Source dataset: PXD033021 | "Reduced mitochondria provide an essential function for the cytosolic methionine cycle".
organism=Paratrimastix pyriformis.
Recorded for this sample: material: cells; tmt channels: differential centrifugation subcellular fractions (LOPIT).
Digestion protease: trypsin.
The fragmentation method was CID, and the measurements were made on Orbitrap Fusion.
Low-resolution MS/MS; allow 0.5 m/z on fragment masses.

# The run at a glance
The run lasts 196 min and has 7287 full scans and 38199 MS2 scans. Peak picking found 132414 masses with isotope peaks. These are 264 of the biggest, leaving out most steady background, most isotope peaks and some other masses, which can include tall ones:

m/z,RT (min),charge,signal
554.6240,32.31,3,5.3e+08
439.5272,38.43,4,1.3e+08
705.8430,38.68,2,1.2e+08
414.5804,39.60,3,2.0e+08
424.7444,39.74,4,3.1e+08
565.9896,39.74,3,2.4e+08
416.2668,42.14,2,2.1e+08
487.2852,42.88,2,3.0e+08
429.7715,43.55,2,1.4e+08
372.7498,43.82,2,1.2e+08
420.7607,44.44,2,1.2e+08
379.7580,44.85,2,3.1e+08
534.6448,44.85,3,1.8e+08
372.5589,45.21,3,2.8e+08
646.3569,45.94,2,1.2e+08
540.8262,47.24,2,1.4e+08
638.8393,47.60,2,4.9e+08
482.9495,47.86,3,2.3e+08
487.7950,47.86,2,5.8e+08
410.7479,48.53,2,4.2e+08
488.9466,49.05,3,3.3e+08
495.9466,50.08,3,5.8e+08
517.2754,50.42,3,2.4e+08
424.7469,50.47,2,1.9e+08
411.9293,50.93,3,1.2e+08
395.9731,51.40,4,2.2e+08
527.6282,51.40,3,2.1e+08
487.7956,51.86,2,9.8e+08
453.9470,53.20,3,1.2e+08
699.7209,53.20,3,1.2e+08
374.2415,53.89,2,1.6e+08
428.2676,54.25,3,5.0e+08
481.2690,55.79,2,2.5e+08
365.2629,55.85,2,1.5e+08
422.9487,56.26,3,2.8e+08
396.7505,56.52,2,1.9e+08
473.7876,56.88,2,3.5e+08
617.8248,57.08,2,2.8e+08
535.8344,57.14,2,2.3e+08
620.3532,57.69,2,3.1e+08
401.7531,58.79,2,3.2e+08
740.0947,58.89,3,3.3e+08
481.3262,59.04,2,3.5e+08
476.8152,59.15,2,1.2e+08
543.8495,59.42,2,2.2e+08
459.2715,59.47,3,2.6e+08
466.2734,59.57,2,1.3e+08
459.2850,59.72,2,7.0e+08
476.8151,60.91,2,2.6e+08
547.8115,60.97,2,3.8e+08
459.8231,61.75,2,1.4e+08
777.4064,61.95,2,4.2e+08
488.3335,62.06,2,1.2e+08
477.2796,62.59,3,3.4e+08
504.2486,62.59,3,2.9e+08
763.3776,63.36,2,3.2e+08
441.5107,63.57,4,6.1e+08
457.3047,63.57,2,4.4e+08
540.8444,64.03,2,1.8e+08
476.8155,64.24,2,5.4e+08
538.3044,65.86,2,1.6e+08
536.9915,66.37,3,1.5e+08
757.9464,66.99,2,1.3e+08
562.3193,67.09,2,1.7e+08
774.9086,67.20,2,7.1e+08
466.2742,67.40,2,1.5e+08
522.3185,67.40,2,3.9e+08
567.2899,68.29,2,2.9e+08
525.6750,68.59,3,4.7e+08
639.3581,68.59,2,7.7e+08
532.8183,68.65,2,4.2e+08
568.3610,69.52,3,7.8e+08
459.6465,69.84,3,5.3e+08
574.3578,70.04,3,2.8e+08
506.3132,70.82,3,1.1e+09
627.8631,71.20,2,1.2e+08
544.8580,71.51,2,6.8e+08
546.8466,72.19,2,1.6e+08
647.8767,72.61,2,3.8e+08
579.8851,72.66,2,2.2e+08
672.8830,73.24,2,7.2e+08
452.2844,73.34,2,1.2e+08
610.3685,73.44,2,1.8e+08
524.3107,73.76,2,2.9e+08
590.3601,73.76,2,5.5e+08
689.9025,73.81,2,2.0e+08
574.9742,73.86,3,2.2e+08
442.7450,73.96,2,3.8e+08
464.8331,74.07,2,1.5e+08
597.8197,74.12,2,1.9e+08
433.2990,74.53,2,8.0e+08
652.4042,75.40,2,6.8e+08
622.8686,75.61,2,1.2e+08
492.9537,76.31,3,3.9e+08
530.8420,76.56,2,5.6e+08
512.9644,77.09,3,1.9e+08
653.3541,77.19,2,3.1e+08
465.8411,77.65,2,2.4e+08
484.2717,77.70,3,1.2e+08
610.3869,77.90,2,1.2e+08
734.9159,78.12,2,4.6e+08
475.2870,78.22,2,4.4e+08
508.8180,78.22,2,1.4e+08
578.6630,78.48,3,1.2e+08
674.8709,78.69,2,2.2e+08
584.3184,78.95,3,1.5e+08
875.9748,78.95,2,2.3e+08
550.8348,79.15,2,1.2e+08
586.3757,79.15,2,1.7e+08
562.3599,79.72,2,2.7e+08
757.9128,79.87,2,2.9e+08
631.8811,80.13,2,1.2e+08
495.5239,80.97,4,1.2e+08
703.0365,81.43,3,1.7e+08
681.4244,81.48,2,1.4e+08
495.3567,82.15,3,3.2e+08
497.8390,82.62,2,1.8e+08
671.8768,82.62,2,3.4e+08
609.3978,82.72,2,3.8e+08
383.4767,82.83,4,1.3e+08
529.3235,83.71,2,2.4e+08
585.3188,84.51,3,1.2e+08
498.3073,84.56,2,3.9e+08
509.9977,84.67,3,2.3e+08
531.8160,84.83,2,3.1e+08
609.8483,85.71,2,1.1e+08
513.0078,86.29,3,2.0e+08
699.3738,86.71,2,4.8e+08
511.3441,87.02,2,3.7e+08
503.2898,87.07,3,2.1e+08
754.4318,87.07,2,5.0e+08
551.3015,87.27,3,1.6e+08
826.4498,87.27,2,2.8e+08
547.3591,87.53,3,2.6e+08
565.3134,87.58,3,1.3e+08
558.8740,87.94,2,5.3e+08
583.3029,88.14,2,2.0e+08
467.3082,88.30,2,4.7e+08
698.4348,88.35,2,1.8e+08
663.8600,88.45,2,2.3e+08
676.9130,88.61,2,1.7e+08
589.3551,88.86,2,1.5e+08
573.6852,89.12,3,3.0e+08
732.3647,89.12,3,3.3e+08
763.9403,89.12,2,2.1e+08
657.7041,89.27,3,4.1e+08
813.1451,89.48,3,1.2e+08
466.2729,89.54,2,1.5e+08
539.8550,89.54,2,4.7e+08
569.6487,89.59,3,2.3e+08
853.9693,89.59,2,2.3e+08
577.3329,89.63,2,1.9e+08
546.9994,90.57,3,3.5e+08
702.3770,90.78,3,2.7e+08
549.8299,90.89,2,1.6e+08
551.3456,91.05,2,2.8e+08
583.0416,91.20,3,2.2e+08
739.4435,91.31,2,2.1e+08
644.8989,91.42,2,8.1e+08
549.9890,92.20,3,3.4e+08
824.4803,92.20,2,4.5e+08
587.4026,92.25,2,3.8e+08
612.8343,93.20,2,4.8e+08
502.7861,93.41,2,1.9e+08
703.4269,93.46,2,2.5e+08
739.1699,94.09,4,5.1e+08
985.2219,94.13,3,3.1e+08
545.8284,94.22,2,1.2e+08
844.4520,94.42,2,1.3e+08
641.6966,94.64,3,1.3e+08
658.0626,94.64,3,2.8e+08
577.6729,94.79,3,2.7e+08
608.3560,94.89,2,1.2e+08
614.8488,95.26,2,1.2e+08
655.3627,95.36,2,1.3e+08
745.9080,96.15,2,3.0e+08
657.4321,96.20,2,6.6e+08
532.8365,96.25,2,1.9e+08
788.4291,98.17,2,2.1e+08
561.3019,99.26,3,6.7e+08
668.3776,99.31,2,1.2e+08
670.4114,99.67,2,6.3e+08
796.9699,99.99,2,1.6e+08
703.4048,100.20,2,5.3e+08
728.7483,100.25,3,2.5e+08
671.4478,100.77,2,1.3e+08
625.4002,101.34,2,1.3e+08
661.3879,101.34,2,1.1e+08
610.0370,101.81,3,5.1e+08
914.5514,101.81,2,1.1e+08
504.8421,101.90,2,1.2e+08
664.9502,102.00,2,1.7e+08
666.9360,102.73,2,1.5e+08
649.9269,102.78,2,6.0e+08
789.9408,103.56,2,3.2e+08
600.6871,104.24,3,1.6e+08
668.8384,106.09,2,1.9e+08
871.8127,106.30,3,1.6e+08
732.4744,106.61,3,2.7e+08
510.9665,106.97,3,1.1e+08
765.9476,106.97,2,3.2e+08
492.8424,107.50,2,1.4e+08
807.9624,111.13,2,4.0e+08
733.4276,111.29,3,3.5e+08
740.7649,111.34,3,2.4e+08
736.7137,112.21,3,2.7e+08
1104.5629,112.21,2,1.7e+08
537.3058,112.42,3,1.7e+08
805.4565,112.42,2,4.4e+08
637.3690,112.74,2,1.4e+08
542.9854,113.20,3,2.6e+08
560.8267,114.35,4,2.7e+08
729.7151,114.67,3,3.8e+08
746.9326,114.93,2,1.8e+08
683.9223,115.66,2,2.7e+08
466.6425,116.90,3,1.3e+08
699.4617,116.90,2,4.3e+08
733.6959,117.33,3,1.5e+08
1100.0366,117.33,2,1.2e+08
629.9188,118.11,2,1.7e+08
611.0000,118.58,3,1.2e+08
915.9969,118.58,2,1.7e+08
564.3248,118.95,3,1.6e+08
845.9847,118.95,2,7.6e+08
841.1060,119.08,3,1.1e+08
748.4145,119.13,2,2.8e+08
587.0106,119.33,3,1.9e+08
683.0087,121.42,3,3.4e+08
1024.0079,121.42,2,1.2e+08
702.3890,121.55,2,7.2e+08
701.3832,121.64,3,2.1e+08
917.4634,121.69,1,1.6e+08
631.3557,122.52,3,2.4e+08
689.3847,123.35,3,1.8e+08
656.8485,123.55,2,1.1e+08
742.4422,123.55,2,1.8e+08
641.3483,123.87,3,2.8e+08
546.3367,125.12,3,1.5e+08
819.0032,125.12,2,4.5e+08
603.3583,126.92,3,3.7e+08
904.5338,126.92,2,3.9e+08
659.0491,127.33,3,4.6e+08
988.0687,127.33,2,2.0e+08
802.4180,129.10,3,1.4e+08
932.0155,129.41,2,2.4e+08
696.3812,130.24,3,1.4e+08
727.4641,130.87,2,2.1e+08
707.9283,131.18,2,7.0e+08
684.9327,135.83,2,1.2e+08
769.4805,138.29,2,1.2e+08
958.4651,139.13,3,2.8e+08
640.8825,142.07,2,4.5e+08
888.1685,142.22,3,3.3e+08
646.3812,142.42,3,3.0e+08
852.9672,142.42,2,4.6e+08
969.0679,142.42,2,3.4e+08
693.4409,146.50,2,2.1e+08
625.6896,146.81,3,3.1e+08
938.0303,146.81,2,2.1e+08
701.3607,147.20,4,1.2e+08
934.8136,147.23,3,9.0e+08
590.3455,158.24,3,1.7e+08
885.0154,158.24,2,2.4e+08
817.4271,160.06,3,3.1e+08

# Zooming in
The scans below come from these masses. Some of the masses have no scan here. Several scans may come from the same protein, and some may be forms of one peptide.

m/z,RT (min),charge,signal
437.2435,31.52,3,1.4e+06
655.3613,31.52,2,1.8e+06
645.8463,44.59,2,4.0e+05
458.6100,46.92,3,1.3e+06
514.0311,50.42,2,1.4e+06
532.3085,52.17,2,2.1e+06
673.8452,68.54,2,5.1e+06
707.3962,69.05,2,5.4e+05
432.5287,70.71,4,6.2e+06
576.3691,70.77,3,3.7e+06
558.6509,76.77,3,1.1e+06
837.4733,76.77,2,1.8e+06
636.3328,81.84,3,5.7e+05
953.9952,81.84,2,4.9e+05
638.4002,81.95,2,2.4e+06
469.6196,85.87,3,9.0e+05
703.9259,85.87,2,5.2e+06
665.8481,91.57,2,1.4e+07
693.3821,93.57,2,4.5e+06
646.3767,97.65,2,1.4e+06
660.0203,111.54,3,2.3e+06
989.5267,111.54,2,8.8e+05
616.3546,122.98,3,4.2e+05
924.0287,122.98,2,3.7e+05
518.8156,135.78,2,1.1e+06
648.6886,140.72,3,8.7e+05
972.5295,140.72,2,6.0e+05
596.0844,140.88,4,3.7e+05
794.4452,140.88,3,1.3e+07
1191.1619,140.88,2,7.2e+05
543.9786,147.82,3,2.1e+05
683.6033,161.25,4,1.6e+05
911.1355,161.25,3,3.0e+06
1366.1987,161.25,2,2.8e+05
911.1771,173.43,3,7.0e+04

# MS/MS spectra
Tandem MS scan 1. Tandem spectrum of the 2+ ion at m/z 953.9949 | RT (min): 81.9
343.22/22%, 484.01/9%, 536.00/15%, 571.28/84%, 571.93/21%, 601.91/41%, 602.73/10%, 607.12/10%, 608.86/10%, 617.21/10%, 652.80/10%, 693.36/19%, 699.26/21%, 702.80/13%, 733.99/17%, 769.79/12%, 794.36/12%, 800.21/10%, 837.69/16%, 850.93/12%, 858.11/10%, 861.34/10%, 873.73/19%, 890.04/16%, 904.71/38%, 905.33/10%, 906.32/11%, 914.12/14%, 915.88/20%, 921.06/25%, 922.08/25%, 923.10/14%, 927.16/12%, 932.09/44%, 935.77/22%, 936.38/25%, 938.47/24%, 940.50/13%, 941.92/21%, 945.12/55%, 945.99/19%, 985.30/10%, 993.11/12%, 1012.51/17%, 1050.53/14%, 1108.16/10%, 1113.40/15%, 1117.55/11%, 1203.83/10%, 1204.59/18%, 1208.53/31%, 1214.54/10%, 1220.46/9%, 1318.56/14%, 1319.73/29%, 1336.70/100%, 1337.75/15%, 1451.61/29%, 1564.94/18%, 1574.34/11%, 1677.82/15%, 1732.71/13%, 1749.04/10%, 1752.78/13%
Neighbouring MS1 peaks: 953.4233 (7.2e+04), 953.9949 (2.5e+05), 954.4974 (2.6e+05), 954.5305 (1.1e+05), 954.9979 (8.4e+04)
Fragment matches: b1 at 343.22, b3 at 571.28, y5 at 693.36, b4 at 699.26, y6 at 794.36, b5 at 800.21, y7-NH3 at 905.33, precursor-H2O 2+ at 945.12, y8 at 1050.53, b8 at 1113.40, y10 at 1208.53, b9 at 1214.54, y11-H2O at 1318.56, y11 at 1336.70, y11 isotope at 1337.75, y12 at 1451.61, y13 at 1564.94, b13 at 1732.71
Proposed sequence: (tmt)-LLDQTGQQTFQNER 99%

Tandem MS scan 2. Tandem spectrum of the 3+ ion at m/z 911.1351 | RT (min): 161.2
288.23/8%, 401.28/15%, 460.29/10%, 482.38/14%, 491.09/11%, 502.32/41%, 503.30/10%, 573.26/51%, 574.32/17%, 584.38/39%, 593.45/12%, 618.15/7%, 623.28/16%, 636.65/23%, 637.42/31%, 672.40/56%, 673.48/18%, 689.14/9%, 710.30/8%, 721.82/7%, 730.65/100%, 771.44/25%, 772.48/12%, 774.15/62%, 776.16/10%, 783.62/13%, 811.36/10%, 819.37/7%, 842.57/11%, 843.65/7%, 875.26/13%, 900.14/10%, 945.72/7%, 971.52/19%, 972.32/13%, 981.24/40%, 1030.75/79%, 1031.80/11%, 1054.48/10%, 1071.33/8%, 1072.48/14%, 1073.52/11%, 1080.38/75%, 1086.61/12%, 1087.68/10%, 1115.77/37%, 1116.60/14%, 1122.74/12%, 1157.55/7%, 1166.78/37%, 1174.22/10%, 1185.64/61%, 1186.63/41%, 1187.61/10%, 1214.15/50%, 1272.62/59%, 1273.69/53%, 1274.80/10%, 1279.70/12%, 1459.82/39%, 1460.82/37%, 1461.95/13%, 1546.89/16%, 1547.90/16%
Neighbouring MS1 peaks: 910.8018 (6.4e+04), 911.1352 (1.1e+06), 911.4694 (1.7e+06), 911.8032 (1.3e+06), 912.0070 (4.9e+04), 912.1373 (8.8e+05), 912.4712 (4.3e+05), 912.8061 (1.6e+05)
Fragment matches: y2 at 288.23, y3 at 401.28, b2 at 460.29, y4 at 502.32, y4 isotope at 503.30, y5 at 573.26, y5 isotope at 574.32, b8 2+ at 593.45, b3 at 623.28, y6 at 672.40, y6 isotope at 673.48, b4 at 710.30, y13 2+ at 730.65, y7 at 771.44, y7 isotope at 772.48, y14 2+ at 774.15, b5 at 811.36, y8 at 842.57, y8 isotope at 843.65, b14 2+ at 945.72, y9 or b6 at 971.52, b15 2+ at 981.24, b16 2+ at 1030.75, b7-H2O at 1054.48, b7 at 1072.48, b7 isotope at 1073.52, b17 2+ at 1080.38, y10 at 1086.61, y10 isotope at 1087.68, b18 2+ at 1115.77, b8 at 1185.64, b8 isotope at 1186.63, b9 at 1272.62, b9 isotope at 1273.69, y13 at 1459.82, y13 isotope at 1460.82, y14 at 1546.89, y14 isotope at 1547.90
Proposed sequence: (tmt)-MVYSTC(cam)TLSPFEDEAVVATILR 99%

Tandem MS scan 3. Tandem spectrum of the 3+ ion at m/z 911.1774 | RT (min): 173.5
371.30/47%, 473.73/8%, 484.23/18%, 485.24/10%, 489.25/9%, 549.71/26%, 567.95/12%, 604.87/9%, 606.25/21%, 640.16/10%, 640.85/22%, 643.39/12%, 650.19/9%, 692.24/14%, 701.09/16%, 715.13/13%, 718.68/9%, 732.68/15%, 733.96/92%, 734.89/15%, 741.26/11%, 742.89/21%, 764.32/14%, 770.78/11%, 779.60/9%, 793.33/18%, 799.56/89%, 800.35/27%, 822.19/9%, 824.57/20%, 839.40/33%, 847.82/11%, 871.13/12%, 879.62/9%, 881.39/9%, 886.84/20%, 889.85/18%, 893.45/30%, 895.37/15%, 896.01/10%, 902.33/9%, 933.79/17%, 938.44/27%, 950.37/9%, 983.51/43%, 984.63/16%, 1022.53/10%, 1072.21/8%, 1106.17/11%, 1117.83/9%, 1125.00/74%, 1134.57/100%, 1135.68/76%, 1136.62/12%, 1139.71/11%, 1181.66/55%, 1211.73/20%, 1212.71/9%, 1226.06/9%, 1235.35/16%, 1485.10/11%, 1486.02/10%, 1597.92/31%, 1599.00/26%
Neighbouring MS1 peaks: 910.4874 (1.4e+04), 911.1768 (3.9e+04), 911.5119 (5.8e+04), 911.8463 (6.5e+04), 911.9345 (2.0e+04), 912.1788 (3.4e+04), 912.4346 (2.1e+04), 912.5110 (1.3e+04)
Fragment matches: y3 at 371.30, y4 at 484.23, y11 2+ at 567.95, b12-H2O 2+ at 733.96, b12 2+ at 742.89, b13 2+ at 799.56, y7 at 824.57, b14 2+ at 847.82, y8 at 881.39, y9 at 938.44, b19-H2O 2+ at 1022.53, b20 2+ at 1125.00, y11 at 1134.57, y11 isotope at 1135.68, b10 at 1211.73, b10 isotope at 1212.71, b13 at 1597.92, b13 isotope at 1599.00
Proposed sequence: (tmt)-TDPVTGQLGLSWLPVGGPGWLPVR 90%

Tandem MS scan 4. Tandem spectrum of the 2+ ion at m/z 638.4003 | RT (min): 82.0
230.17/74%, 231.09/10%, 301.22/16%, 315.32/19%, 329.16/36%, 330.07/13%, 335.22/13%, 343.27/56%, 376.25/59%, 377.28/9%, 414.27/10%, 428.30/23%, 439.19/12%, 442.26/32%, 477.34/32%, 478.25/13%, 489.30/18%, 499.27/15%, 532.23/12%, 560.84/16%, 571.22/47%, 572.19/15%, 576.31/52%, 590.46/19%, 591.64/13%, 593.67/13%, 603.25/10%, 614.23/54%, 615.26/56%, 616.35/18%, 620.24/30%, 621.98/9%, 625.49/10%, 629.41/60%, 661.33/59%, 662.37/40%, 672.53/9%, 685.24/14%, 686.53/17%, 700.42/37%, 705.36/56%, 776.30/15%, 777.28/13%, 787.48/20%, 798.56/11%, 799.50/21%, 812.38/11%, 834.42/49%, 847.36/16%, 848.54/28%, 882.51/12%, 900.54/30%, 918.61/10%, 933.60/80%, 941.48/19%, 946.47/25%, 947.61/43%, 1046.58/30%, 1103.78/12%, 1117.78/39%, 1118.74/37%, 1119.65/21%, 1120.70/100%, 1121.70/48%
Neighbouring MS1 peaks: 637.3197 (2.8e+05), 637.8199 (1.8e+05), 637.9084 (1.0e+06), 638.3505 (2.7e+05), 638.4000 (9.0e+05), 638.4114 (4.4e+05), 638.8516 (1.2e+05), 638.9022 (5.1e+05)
Fragment matches: a1 at 315.32, b1 at 343.27, y1 at 376.25, y1 isotope at 377.28, y2 at 489.30, b3 at 571.22, b3 isotope at 572.19, y3 at 590.46, precursor-H2O 2+ at 629.41, b4 at 686.53, y4 at 705.36, b5 at 787.48, b6-H2O at 882.51, b6 at 900.54, y6 at 933.60
Proposed sequence: (tmt)-LDLDTLK(tmt) 90%

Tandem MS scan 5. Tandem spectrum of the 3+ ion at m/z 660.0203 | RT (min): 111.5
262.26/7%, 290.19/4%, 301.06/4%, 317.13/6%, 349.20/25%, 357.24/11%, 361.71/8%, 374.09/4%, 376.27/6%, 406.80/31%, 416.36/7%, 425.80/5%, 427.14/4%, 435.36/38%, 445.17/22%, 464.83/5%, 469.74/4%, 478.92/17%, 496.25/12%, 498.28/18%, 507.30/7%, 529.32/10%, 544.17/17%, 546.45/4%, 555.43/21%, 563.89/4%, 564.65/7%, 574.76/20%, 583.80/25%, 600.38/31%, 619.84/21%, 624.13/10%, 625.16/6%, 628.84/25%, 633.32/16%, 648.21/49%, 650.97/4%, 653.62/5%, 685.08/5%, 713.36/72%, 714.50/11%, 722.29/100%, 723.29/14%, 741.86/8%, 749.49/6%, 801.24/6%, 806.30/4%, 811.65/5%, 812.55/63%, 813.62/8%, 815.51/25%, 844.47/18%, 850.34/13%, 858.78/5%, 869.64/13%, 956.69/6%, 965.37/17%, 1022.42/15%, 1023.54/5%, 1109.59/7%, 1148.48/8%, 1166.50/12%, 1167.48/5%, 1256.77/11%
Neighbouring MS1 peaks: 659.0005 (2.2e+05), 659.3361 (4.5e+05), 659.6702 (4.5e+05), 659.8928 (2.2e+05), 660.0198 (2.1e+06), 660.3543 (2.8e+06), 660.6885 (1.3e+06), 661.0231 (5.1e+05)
Fragment matches: y2 at 262.26, b1 at 317.13, y3 at 349.20, b5 2+ at 357.24, y6 2+ at 361.71, b6 2+ at 406.80, y7 2+ at 425.80, b7 2+ at 435.36, b8-H2O 2+ at 469.74, b8 2+ at 478.92, y4 at 496.25, b9-H2O 2+ at 498.28, b9 2+ at 507.30, b3 at 529.32, y10 2+ at 555.43, y11-H2O 2+ at 574.76, y11 2+ at 583.80, b4 at 600.38, b11-H2O 2+ at 619.84, b11 2+ at 628.84, y12 2+ at 633.32, b5 at 713.36, b5 isotope at 714.50, y6 at 722.29, y6 isotope at 723.29, b13 2+ at 741.86, b6 at 812.55, b6 isotope at 813.62, b14 2+ at 815.51, y7 at 850.34, b7 at 869.64, b8 at 956.69, y8 at 965.37, y9 at 1022.42, y9 isotope at 1023.54, y10 at 1109.59, y11-H2O at 1148.48, y11 at 1166.50, y11 isotope at 1167.48, b11 at 1256.77
Proposed sequence: (tmt)-SLVAIVGSGDQPEFSSR 99%

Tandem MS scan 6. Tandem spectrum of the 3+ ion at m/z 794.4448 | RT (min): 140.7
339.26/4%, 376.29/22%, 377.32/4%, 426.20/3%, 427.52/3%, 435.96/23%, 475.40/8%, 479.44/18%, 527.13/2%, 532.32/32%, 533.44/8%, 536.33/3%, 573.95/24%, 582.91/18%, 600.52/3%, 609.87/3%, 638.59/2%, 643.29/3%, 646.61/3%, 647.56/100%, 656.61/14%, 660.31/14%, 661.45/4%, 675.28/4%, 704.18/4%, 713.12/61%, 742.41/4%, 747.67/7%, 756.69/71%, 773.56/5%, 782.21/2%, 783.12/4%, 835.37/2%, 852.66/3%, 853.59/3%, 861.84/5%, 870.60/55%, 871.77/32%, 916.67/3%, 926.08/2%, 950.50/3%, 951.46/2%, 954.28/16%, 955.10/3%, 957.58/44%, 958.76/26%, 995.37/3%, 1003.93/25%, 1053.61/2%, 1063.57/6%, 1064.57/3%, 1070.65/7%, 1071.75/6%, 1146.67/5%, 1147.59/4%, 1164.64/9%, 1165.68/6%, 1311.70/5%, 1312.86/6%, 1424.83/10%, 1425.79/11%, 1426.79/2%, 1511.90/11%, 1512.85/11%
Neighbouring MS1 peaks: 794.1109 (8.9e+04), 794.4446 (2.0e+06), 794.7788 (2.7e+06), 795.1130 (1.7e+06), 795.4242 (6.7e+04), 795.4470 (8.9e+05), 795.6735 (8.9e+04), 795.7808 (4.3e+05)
Fragment matches: y1 at 376.29, y1 isotope at 377.32, y6 2+ at 435.96, y2 or b3 at 475.40, y7 2+ at 479.44, y3 at 532.32, y3 isotope at 533.44, b9-H2O 2+ at 573.95, b9 2+ at 582.91, y9-H2O 2+ at 600.52, b10-H2O 2+ at 647.56, b10 2+ at 656.61, y4 or y10 2+ at 660.31, b5 at 675.28, b11 2+ at 713.12, b12 2+ at 756.69, y5 at 773.56, b6 at 835.37, y6 at 870.60, y6 isotope at 871.77, b15-H2O 2+ at 916.67, b7 at 950.50, b7 isotope at 951.46, y15 2+ or b16 2+ at 954.28, y7 at 957.58, y7 isotope at 958.76, b17 2+ at 1003.93, b8 at 1063.57, b8 isotope at 1064.57, y8 at 1070.65, y8 isotope at 1071.75, b9-H2O at 1146.67, b9-H2O isotope at 1147.59, b9 at 1164.64, b9 isotope at 1165.68, b10 at 1311.70, b11 at 1424.83, b11 isotope at 1425.79, b12 at 1511.90, b12 isotope at 1512.85
Proposed sequence: (tmt)-SGTSIC(cam)DLTFLSPIQGVK(tmt) 99%

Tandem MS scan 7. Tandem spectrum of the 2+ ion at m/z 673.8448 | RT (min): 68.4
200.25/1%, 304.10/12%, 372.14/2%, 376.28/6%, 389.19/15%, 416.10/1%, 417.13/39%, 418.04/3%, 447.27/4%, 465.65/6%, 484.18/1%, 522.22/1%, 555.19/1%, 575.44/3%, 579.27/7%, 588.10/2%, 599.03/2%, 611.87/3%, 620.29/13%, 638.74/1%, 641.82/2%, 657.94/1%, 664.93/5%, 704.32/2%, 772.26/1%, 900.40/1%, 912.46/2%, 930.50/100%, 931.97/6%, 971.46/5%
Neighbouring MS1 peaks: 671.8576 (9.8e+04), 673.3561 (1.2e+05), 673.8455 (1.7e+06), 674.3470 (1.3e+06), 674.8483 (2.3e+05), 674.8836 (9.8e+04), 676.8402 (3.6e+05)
Fragment matches: b2 at 304.10, y1 at 376.28, a3 at 389.19, b3 at 417.13, b3 isotope at 418.04, y2 at 447.27, y6 2+ at 465.65, y3 at 575.44, y8 2+ at 579.27, precursor-H2O 2+ at 664.93, b6 at 772.26, b7 at 900.40, y6-H2O at 912.46, y6 at 930.50, b8 at 971.46
Proposed sequence: (ac)-M(ox)NIPEEQAK(tmt) 99%

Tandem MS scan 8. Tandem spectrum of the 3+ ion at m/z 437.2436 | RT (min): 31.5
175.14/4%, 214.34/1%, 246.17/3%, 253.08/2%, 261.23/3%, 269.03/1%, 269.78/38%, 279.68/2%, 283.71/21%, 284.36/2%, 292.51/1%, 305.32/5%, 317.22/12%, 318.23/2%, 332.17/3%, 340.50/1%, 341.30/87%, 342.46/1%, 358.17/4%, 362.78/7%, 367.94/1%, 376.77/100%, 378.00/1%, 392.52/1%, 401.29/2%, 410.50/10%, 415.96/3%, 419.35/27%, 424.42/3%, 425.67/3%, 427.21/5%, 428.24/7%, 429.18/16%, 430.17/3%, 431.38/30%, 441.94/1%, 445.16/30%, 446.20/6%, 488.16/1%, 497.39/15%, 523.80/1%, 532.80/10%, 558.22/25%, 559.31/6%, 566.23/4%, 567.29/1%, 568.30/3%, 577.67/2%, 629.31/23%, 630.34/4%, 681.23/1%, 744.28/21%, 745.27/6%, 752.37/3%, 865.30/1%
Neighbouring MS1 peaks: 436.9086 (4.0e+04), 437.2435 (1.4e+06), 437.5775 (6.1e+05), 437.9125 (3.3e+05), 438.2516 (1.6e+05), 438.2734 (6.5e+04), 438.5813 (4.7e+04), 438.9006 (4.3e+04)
Fragment matches: y1 at 175.14, y2 at 246.17, b3 2+ at 283.71, y3 at 317.22, b4 2+ at 341.30, b1 at 358.17, b5 2+ at 376.77, y4-H2O at 427.21, y4-NH3 at 428.24, b2 at 429.18, b2 isotope at 430.17, precursor-H2O 3+ at 431.38, y4 at 445.16, y4 isotope at 446.20, b7 2+ at 497.39, b8 2+ at 532.80, y5 at 558.22, b3 at 566.23, b3 isotope at 567.29, b9 2+ at 568.30, y6 at 629.31, y6 isotope at 630.34, y7 at 744.28, y7 isotope at 745.27, b5 at 752.37
Proposed sequence: (tmt)-QAHDAIQAAR 99%

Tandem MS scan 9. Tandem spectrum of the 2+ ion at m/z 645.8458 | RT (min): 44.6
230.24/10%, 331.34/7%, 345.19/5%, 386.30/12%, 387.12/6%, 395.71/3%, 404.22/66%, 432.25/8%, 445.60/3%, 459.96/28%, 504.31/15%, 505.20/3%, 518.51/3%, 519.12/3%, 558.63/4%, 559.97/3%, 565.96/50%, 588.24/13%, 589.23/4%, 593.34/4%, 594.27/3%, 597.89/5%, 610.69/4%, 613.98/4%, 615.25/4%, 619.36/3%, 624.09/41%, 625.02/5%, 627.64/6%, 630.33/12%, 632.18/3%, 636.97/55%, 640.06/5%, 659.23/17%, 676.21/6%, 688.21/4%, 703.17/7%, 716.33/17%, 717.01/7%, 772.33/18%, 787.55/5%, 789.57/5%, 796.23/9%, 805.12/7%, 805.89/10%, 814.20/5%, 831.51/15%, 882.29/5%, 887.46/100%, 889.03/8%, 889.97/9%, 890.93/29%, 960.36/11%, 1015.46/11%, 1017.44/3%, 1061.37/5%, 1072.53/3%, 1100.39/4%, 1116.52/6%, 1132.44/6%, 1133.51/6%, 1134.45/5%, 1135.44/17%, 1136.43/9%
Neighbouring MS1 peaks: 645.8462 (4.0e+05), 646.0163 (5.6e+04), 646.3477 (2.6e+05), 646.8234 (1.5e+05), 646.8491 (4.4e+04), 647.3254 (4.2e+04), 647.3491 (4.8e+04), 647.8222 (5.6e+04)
Fragment matches: b1 at 331.34, y3 at 404.22, a2 at 432.25, b2 at 459.96, y4 at 519.12, b3 at 588.24, b3 isotope at 589.23, y5-NH3 at 615.25, y5 at 632.18, precursor-H2O 2+ at 636.97, b4 at 659.23, y6 at 703.17, b5 at 772.33, y7 at 831.51, b6 at 887.46, y8 at 960.36, b7 at 1015.46, b8 at 1116.52
Proposed sequence: (tmt)-TEQALDQTR 99%

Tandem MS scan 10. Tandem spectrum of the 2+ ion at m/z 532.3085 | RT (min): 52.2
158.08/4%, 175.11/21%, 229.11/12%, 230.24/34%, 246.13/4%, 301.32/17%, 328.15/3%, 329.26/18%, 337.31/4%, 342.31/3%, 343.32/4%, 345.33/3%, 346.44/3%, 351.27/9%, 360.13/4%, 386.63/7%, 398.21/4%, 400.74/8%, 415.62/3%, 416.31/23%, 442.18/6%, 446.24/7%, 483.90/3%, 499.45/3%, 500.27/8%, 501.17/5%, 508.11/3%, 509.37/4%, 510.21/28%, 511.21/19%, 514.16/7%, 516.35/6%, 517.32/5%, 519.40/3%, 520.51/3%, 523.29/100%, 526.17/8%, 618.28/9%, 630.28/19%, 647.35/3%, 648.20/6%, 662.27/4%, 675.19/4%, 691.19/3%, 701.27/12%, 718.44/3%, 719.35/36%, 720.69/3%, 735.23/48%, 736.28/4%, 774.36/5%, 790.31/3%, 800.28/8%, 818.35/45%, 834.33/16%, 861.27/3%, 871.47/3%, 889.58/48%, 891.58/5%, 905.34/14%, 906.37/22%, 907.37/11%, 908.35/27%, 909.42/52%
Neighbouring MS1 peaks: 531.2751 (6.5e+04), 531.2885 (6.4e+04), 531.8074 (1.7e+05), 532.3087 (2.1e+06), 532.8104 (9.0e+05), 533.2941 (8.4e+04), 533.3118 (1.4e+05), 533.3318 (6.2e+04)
Fragment matches: y1-NH3 at 158.08, y1 at 175.11, y2-NH3 at 229.11, y2 at 246.13, a1 at 301.32, y3-NH3 at 328.15, b1 at 329.26, y3 at 345.33, precursor-H2O 2+ at 523.29, y6-NH3 at 647.35, b4 at 662.27, b5-H2O at 701.27, y7-NH3 at 718.44, b5 at 719.35, y7 at 735.23, y7 isotope at 736.28, b6-H2O at 800.28, b6 at 818.35, b7-H2O at 871.47, b7 at 889.58
Proposed sequence: (tmt)-VADFGVAR 95%

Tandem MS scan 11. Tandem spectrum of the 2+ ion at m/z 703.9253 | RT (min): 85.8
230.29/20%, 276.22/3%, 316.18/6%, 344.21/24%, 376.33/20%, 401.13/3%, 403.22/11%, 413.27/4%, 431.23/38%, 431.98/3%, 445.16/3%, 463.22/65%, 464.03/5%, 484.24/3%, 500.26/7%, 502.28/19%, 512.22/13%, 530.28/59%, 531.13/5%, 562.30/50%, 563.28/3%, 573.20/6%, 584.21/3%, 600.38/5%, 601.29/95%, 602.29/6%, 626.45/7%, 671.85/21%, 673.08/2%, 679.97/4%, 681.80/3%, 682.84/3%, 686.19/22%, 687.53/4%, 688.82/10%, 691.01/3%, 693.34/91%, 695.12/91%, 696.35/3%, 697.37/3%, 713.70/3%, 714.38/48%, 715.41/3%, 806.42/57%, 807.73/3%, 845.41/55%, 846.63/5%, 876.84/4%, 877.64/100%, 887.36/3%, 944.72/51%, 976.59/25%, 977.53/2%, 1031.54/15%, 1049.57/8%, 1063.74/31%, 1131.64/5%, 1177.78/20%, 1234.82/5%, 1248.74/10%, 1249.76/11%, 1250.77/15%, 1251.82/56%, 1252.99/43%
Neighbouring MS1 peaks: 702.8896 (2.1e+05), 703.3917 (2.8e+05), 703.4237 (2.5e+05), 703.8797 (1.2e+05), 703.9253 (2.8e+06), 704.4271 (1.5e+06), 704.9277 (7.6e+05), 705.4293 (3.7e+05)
Fragment matches: a1 at 316.18, b1 at 344.21, y1 at 376.33, a2 at 403.22, b2-H2O at 413.27, b2 at 431.23, y2 at 463.22, y2 isotope at 464.03, a3 at 502.28, b3-H2O at 512.22, b3 at 530.28, b3 isotope at 531.13, y3 at 562.30, y3 isotope at 563.28, b4-NH3 at 584.21, b4 at 601.29, b4 isotope at 602.29, y4 at 693.34, precursor-H2O 2+ at 695.12, b5 at 714.38, b5 isotope at 715.41, y5 at 806.42, b6 at 845.41, y6 at 877.64, y7 at 976.59, y7 isotope at 977.53, b8 at 1031.54, y8 at 1063.74
Proposed sequence: (tmt)-NSVAIMVSK(tmt) 99%

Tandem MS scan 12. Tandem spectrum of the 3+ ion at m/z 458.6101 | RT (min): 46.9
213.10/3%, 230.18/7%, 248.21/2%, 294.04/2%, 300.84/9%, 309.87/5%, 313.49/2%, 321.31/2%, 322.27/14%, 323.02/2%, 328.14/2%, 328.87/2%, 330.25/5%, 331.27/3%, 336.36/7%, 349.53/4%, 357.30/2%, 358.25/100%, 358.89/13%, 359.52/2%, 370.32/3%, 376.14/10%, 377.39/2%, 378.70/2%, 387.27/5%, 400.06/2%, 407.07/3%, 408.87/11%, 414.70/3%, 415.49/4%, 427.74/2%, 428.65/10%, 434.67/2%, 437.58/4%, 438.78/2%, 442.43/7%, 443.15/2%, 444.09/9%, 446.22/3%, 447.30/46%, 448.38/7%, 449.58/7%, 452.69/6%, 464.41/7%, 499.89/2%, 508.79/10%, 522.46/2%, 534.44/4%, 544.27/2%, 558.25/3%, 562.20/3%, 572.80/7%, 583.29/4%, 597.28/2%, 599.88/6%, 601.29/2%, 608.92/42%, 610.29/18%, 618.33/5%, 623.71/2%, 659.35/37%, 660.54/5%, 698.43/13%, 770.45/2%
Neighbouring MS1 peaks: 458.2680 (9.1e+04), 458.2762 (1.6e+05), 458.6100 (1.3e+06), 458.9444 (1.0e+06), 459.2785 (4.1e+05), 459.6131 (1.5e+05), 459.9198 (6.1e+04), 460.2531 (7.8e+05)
Fragment matches: b3 2+ at 300.84, y4 2+ at 330.25, b4 2+ or y1-H2O at 358.25, y1 at 376.14, b2 at 444.09, y2 at 447.30, y2 isotope at 448.38, b7 2+ at 499.89, y3 at 562.20, y4 at 659.35, y4 isotope at 660.54, b4-NH3 at 698.43
Proposed sequence: (tmt)-TLRDPDAK(tmt) 99%

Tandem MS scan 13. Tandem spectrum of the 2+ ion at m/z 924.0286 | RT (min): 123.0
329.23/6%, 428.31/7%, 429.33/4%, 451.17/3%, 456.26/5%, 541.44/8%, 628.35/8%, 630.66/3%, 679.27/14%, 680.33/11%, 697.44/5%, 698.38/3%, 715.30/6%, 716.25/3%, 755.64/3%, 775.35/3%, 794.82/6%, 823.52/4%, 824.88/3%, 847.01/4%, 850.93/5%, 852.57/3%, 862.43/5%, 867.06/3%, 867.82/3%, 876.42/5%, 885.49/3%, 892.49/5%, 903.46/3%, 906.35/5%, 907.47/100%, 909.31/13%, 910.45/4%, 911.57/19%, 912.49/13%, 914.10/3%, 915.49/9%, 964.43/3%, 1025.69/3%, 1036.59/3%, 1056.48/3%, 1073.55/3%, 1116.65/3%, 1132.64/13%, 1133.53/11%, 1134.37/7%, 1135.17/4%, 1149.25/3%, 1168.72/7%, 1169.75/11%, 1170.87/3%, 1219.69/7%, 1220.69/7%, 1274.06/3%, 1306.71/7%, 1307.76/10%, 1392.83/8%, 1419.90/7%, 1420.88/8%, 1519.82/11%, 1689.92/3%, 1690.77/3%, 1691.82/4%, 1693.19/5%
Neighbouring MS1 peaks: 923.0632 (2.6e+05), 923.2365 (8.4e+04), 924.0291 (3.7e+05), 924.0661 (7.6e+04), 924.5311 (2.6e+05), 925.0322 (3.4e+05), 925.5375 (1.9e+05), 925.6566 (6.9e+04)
Fragment matches: b1 at 329.23, b2 at 428.31, y3 at 451.17, b3 at 541.44, b4 at 628.35, y5 at 679.27, b5-H2O at 697.44, b5-H2O isotope at 698.38, b7-H2O at 907.47, a9 at 1025.69, y10 at 1132.64, y10 isotope at 1133.53, b10 at 1168.72, y11 at 1219.69, y11 isotope at 1220.69, y12 at 1306.71, y13 at 1419.90
Proposed sequence: (tmt)-VVLSSPIAGDVEIYR 99%

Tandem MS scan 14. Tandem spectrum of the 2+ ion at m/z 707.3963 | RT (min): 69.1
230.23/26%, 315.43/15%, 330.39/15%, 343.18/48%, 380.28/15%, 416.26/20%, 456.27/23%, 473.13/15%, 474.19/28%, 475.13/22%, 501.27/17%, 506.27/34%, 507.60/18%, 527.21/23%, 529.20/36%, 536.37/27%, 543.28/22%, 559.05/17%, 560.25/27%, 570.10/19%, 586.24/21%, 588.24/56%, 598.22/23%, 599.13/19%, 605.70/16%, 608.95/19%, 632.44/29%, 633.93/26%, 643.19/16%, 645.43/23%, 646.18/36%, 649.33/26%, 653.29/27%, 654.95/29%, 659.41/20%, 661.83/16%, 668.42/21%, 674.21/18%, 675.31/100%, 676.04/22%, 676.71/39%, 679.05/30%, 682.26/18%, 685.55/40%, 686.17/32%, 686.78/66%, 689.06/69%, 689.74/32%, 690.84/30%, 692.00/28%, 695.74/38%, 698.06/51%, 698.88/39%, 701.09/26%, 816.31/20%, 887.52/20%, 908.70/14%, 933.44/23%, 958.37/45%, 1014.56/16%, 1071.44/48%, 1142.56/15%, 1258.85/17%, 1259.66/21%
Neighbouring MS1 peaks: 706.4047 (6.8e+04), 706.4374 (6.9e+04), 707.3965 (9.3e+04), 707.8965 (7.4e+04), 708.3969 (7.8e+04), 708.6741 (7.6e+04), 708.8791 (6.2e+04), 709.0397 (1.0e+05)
Fragment matches: y3 or b1 at 343.18, y7 2+ at 380.28, b2 at 456.27, b3 at 527.21, y11 2+ at 536.37, b4 at 598.22, precursor-H2O 2+ at 698.06, y8 at 816.31, y10 at 958.37, b8 at 1014.56, y11 at 1071.44, b10 at 1142.56
Proposed sequence: (tmt)-LLAAGC(cam)AQGAPR 99%

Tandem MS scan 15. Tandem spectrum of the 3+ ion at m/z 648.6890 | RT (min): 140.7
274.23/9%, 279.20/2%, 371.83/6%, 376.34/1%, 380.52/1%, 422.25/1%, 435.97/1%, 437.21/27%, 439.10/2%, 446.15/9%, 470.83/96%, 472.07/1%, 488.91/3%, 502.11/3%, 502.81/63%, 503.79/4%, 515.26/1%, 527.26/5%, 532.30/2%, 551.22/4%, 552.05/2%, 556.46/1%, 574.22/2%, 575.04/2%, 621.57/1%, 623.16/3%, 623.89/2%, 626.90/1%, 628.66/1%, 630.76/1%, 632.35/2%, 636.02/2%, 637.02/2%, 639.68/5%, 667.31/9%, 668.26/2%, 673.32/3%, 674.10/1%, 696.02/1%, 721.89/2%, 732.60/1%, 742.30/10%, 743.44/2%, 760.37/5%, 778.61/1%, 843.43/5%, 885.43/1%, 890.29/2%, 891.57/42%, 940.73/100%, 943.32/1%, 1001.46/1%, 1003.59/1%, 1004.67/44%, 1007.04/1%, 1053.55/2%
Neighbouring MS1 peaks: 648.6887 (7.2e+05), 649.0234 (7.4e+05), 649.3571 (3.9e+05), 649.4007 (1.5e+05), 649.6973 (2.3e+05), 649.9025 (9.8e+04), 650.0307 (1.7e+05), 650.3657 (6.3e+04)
Fragment matches: y2 at 274.23, b6 2+ at 446.15, y8 2+ at 470.83, y4 at 502.11, b7 2+ at 502.81, y9 2+ at 527.26, b8 2+ at 551.22, b4 at 673.32, b5-H2O at 742.30, b5-H2O isotope at 743.44, b5 at 760.37, y7 at 843.43, b6 at 891.57, y8 at 940.73, b7 at 1004.67
Proposed sequence: (tmt)-QESVSMIPPMLLDVR 99%

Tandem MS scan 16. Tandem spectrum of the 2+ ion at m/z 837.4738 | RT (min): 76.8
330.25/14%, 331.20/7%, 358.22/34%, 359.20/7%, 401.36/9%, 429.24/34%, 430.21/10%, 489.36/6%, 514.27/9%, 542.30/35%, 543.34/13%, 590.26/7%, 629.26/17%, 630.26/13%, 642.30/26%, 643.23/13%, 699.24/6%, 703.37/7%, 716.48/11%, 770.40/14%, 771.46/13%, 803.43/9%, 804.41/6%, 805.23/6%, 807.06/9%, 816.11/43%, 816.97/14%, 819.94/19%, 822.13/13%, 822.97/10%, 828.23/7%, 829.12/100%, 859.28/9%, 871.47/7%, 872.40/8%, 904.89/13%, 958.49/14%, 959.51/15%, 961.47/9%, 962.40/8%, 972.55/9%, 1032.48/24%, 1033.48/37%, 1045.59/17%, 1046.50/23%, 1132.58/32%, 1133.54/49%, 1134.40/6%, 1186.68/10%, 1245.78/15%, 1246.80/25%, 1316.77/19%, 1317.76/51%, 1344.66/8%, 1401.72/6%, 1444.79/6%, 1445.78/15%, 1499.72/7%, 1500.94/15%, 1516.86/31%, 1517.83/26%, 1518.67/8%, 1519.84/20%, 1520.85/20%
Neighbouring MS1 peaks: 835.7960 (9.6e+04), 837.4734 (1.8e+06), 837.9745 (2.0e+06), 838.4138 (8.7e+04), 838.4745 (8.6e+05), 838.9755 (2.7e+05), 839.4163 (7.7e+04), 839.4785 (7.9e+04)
Fragment matches: a1 at 330.25, y3 at 331.20, b1 at 358.22, b1 isotope at 359.20, a2 at 401.36, b2 at 429.24, b2 isotope at 430.21, a3 or y11-H2O 2+ at 514.27, b3 at 542.30, b3 isotope at 543.34, b4 at 629.26, y6 at 642.30, y6 isotope at 643.23, b5-NH3 at 699.24, b5 at 716.48, y8 at 770.40, b6 at 803.43, y9 at 871.47, y10 at 958.49, b8 at 961.47, b9 at 1032.48, y11 at 1045.59, y12 at 1132.58, y13 at 1245.78, y14 at 1316.77, b14 at 1499.72
Proposed sequence: (tmt)-QALSSSTGAPTLGVR 99%

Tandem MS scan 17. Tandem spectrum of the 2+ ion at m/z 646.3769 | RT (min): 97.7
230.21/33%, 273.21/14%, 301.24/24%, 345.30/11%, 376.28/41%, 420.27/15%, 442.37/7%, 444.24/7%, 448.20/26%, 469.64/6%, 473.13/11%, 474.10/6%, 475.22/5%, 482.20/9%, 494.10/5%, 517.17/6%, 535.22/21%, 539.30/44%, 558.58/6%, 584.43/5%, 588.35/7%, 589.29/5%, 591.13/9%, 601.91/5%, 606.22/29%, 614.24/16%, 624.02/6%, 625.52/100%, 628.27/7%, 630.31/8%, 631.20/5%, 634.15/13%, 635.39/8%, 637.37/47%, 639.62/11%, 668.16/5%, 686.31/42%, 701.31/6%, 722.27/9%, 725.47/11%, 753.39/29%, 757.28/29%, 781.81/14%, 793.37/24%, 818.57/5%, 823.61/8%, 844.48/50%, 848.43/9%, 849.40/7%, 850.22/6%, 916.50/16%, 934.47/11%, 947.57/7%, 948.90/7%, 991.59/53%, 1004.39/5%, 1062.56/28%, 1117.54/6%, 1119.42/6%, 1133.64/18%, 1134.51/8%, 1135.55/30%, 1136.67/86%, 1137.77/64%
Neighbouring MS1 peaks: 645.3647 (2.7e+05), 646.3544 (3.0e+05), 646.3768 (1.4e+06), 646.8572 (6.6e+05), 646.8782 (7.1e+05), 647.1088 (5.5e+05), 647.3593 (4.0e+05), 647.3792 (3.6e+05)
Fragment matches: a1 at 273.21, b1 at 301.24, y1 at 376.28, a2 at 420.27, b2 at 448.20, b3-H2O at 517.17, b3 at 535.22, y2 at 539.30, b4-H2O at 588.35, b4 at 606.22, precursor-H2O 2+ at 637.37, y3 at 686.31, b5 at 753.39, y4 at 757.28, y5 at 844.48, b6 at 916.50, y6 at 991.59
Proposed sequence: (tmt)-AFSAFYK(tmt) 99%

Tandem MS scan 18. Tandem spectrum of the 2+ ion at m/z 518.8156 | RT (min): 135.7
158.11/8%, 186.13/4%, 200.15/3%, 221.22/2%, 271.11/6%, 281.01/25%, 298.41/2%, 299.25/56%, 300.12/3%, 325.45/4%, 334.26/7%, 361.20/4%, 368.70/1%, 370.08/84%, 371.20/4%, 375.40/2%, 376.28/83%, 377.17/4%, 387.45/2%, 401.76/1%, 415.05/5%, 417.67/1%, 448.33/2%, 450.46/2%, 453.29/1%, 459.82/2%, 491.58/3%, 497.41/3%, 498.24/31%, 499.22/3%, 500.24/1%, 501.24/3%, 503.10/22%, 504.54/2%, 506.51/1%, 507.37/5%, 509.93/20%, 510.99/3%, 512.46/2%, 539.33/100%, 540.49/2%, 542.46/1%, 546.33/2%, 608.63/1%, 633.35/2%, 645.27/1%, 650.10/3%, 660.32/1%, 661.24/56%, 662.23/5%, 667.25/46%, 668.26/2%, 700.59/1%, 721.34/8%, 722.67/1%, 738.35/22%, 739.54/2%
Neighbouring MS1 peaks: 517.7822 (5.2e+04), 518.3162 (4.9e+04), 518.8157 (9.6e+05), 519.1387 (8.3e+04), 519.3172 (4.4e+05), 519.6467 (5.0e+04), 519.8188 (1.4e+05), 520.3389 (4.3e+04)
Fragment matches: no ion series assigned
Proposed sequence: unknown

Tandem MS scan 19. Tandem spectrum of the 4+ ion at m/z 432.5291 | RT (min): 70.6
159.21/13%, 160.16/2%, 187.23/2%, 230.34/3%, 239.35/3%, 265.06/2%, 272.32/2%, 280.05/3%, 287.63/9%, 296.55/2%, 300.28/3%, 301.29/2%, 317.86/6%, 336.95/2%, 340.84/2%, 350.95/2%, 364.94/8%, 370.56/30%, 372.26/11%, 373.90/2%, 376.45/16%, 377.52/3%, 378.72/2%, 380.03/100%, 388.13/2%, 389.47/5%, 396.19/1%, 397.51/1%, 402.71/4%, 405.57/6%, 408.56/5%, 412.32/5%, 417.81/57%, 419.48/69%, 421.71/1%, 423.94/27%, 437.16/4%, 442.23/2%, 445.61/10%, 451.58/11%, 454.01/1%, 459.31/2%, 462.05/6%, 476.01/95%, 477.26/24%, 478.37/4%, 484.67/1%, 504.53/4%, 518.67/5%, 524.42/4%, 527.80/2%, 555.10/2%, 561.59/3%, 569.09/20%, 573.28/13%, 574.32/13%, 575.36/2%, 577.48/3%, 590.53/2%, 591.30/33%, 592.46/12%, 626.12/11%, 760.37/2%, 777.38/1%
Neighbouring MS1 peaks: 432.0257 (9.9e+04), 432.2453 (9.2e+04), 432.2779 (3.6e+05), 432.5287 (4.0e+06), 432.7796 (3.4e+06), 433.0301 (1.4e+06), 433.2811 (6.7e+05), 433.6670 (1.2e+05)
Fragment matches: W immonium at 159.21, y1 at 376.45, y1 isotope at 377.52, b5 3+ or y4-H2O 2+ at 380.03, y4 2+ at 389.47, b6 3+ at 417.81, b3 2+ at 419.48, b7 3+ at 451.58, b4 2+ at 476.01, y2 at 477.26, y2 isotope at 478.37, b5 2+ at 569.09, y3-H2O at 573.28, y3-NH3 at 574.32, y3-NH3 isotope at 575.36, y3 at 591.30, y3 isotope at 592.46, b6 2+ at 626.12
Proposed sequence: (tmt)-K(tmt)LHLWNTK(tmt) 99%

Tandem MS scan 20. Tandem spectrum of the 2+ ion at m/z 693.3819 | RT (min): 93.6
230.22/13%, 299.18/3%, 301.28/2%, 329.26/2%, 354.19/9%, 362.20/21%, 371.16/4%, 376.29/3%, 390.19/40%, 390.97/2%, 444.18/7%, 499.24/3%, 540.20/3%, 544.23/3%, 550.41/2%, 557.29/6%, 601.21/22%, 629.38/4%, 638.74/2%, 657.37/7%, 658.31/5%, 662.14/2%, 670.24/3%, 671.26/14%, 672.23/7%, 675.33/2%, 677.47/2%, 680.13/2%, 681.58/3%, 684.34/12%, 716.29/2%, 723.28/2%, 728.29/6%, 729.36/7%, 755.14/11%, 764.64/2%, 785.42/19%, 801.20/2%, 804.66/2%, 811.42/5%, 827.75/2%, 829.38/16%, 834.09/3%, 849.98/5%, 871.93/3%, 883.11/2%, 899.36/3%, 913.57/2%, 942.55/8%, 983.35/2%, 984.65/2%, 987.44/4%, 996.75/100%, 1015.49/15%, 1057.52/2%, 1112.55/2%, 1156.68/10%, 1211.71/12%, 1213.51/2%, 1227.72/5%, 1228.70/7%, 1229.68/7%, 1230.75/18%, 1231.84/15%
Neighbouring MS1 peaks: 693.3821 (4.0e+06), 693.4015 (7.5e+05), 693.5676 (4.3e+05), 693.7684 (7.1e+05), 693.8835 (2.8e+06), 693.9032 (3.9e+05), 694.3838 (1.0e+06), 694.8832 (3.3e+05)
Fragment matches: y3-NH3 at 354.19, a1 at 362.20, y3 at 371.16, b1 at 390.19, y4-NH3 at 540.20, b3 at 544.23, y4 at 557.29, a4 at 629.38, b4 at 657.37, precursor-H2O 2+ at 684.34, b5 at 728.29, y6 at 729.36, b6-H2O at 811.42, b6 at 829.38, y9 at 996.75, b7 at 1015.49, b8 at 1112.55, b9 at 1211.71
Proposed sequence: (tmt)-C(cam)PGLATWPVR 99%

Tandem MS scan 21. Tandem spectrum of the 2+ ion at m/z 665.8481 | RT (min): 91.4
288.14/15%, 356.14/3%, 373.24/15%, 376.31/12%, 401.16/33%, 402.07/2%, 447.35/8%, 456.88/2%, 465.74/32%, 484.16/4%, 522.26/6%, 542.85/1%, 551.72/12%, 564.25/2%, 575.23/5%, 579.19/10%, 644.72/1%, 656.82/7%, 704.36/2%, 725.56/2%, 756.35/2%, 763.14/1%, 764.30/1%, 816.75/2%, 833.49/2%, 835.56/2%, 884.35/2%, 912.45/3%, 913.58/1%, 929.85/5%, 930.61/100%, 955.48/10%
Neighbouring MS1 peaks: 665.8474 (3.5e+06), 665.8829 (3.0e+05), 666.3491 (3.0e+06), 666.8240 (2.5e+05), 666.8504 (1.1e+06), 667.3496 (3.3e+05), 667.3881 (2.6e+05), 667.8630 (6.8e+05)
Against scan 7, the neutral mass is about 15.99 Da lighter. Recurring here: scan 7's y1, y2, y6, y6 2+ and y8 2+. Moved by the same mass: scan 7's b2 to 288.14, b3 to 401.16, b6 to 756.35, b8 to 955.48.
Fragment matches: b2 at 288.14, a3 at 373.24, y1 at 376.31, b3 at 401.16, b3 isotope at 402.07, y2 at 447.35, y6-H2O 2+ at 456.88, y6 2+ at 465.74, y7 2+ at 522.26, y8 2+ at 579.19, precursor-H2O 2+ at 656.82, b6 at 756.35, y6-H2O at 912.45, y6 at 930.61, b8 at 955.48
Proposed sequence: (ac)-MNIPEEQAK(tmt) 99%

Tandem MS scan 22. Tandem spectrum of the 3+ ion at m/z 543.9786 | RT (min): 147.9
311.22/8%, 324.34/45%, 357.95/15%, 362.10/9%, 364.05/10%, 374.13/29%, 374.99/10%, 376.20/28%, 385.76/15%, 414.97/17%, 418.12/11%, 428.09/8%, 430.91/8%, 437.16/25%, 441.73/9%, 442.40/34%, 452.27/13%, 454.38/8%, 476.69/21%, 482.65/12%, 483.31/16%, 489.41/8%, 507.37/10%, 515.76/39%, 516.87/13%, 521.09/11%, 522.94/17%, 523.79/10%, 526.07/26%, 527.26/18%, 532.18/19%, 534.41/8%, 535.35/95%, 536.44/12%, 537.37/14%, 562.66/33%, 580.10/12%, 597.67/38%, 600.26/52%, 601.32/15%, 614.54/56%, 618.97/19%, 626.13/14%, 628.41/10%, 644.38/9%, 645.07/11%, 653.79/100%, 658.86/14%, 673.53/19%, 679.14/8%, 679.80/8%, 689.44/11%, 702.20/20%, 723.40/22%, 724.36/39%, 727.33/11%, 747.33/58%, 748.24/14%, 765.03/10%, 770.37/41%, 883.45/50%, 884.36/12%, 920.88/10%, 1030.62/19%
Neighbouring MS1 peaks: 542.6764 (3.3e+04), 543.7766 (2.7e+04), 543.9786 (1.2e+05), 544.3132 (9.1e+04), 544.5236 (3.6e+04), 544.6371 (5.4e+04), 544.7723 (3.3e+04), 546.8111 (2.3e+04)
Fragment matches: y6 2+ at 374.13, y7 2+ at 430.91, y4 at 437.16, b6 2+ at 442.40, b7 2+ at 515.76, b8 2+ at 597.67, y5 at 600.26, y5 isotope at 601.32, y11 2+ at 644.38, b9 2+ at 653.79, b10 2+ at 689.44, y6 at 747.33, y6 isotope at 748.24, b5 at 770.37, b6 at 883.45, b6 isotope at 884.36, b7 at 1030.62
Proposed sequence: (tmt)-LLQEGIFYLAPH 99%

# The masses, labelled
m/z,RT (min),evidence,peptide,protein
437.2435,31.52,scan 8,(tmt)-QAHDAIQAAR,S-adenosyl-L-methionine-dependent methyltransferases superfamily protein (A0ABQ8UN05)
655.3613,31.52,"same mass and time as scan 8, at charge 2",(tmt)-QAHDAIQAAR,S-adenosyl-L-methionine-dependent methyltransferases superfamily protein (A0ABQ8UN05)
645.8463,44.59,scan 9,(tmt)-TEQALDQTR,TRAF-type domain-containing protein (A0ABQ8U6N4)
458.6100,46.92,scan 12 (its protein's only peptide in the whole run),(tmt)-TLRDPDAK(tmt),Uncharacterized protein (A0ABQ8UTG7) (rests on one peptide)
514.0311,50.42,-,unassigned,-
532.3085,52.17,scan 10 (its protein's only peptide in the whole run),(tmt)-VADFGVAR,Mitogen-activated protein kinase kinase kinase YODA (A0ABQ8UVE4) (rests on one peptide)
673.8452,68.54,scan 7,(ac)-M(ox)NIPEEQAK(tmt),Autophagy-related protein 18 (A0ABQ8UK71)
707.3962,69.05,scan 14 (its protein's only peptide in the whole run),(tmt)-LLAAGC(cam)AQGAPR,Virilizer N-terminal domain-containing protein (A0ABQ8UEI6) (rests on one peptide)
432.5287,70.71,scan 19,(tmt)-K(tmt)LHLWNTK(tmt),Autophagy-related protein 18 (A0ABQ8UK71)
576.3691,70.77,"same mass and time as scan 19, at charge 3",(tmt)-K(tmt)LHLWNTK(tmt),Autophagy-related protein 18 (A0ABQ8UK71)
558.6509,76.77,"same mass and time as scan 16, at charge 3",(tmt)-QALSSSTGAPTLGVR,Syntaxin 5 (A0ABQ8USI1)
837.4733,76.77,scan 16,(tmt)-QALSSSTGAPTLGVR,Syntaxin 5 (A0ABQ8USI1)
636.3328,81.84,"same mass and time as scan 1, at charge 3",(tmt)-LLDQTGQQTFQNER,TRAF-type domain-containing protein (A0ABQ8U6N4)
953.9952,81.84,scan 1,(tmt)-LLDQTGQQTFQNER,TRAF-type domain-containing protein (A0ABQ8U6N4)
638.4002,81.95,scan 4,(tmt)-LDLDTLK(tmt),Syntaxin 5 (A0ABQ8USI1)
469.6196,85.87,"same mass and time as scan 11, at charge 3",(tmt)-NSVAIMVSK(tmt),S-adenosyl-L-methionine-dependent methyltransferases superfamily protein (A0ABQ8UN05)
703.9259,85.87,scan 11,(tmt)-NSVAIMVSK(tmt),S-adenosyl-L-methionine-dependent methyltransferases superfamily protein (A0ABQ8UN05)
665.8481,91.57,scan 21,(ac)-MNIPEEQAK(tmt),Autophagy-related protein 18 (A0ABQ8UK71)
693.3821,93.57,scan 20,(tmt)-C(cam)PGLATWPVR,S-adenosyl-L-methionine-dependent methyltransferases superfamily protein (A0ABQ8UN05)
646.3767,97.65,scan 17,(tmt)-AFSAFYK(tmt),S-adenosyl-L-methionine-dependent methyltransferases superfamily protein (A0ABQ8UN05)
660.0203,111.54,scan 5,(tmt)-SLVAIVGSGDQPEFSSR,Autophagy-related protein 18 (A0ABQ8UK71)
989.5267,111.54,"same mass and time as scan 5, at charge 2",(tmt)-SLVAIVGSGDQPEFSSR,Autophagy-related protein 18 (A0ABQ8UK71)
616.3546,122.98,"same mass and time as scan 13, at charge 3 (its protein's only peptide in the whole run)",(tmt)-VVLSSPIAGDVEIYR,Protein kinase domain-containing protein (A0ABQ8UEU0) (rests on one peptide)
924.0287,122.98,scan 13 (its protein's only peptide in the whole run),(tmt)-VVLSSPIAGDVEIYR,Protein kinase domain-containing protein (A0ABQ8UEU0) (rests on one peptide)
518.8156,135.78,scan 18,unassigned,-
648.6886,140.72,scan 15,(tmt)-QESVSMIPPMLLDVR,S-adenosyl-L-methionine-dependent methyltransferases superfamily protein (A0ABQ8UN05)
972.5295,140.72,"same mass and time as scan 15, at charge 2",(tmt)-QESVSMIPPMLLDVR,S-adenosyl-L-methionine-dependent methyltransferases superfamily protein (A0ABQ8UN05)
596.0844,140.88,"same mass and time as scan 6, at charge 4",(tmt)-SGTSIC(cam)DLTFLSPIQGVK(tmt),Autophagy-related protein 18 (A0ABQ8UK71)
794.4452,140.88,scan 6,(tmt)-SGTSIC(cam)DLTFLSPIQGVK(tmt),Autophagy-related protein 18 (A0ABQ8UK71)
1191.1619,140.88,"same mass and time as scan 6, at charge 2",(tmt)-SGTSIC(cam)DLTFLSPIQGVK(tmt),Autophagy-related protein 18 (A0ABQ8UK71)
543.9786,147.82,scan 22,(tmt)-LLQEGIFYLAPH,S-adenosyl-L-methionine-dependent methyltransferases superfamily protein (A0ABQ8UN05)
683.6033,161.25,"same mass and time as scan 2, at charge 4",(tmt)-MVYSTC(cam)TLSPFEDEAVVATILR,S-adenosyl-L-methionine-dependent methyltransferases superfamily protein (A0ABQ8UN05)
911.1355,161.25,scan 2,(tmt)-MVYSTC(cam)TLSPFEDEAVVATILR,S-adenosyl-L-methionine-dependent methyltransferases superfamily protein (A0ABQ8UN05)
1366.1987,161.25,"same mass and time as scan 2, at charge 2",(tmt)-MVYSTC(cam)TLSPFEDEAVVATILR,S-adenosyl-L-methionine-dependent methyltransferases superfamily protein (A0ABQ8UN05)
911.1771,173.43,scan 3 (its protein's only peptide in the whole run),(tmt)-TDPVTGQLGLSWLPVGGPGWLPVR,E3 ubiquitin-protein ligase hectd1 (A0ABQ8UM16) (rests on one peptide)

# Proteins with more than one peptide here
- Scans 1 and 9: 2 peptides of TRAF-type domain-containing protein (PAPYR_12312, A0ABQ8U6N4). These scans cover residues 331-344 and 391-399 of its 702 residues.
- Scans 2, 8, 11, 15, 17, 20 and 22: 7 peptides of S-adenosyl-L-methionine-dependent methyltransferases superfamily protein (PAPYR_4433, A0ABQ8UN05). These scans cover residues 58-64, 169-183, 324-345, 365-374, 564-573, 754-765 and 829-837 of its 889 residues.
- Scans 4 and 16: 2 peptides of Syntaxin 5 (PAPYR_2339, A0ABQ8USI1). These scans cover residues 18-32 and 88-94 of its 306 residues.
- Scans 5, 6, 7, 19 and 21: 4 peptides of Autophagy-related protein 18 (PAPYR_7472, A0ABQ8UK71). These scans cover residues 1-9 and 62-104 of its 377 residues.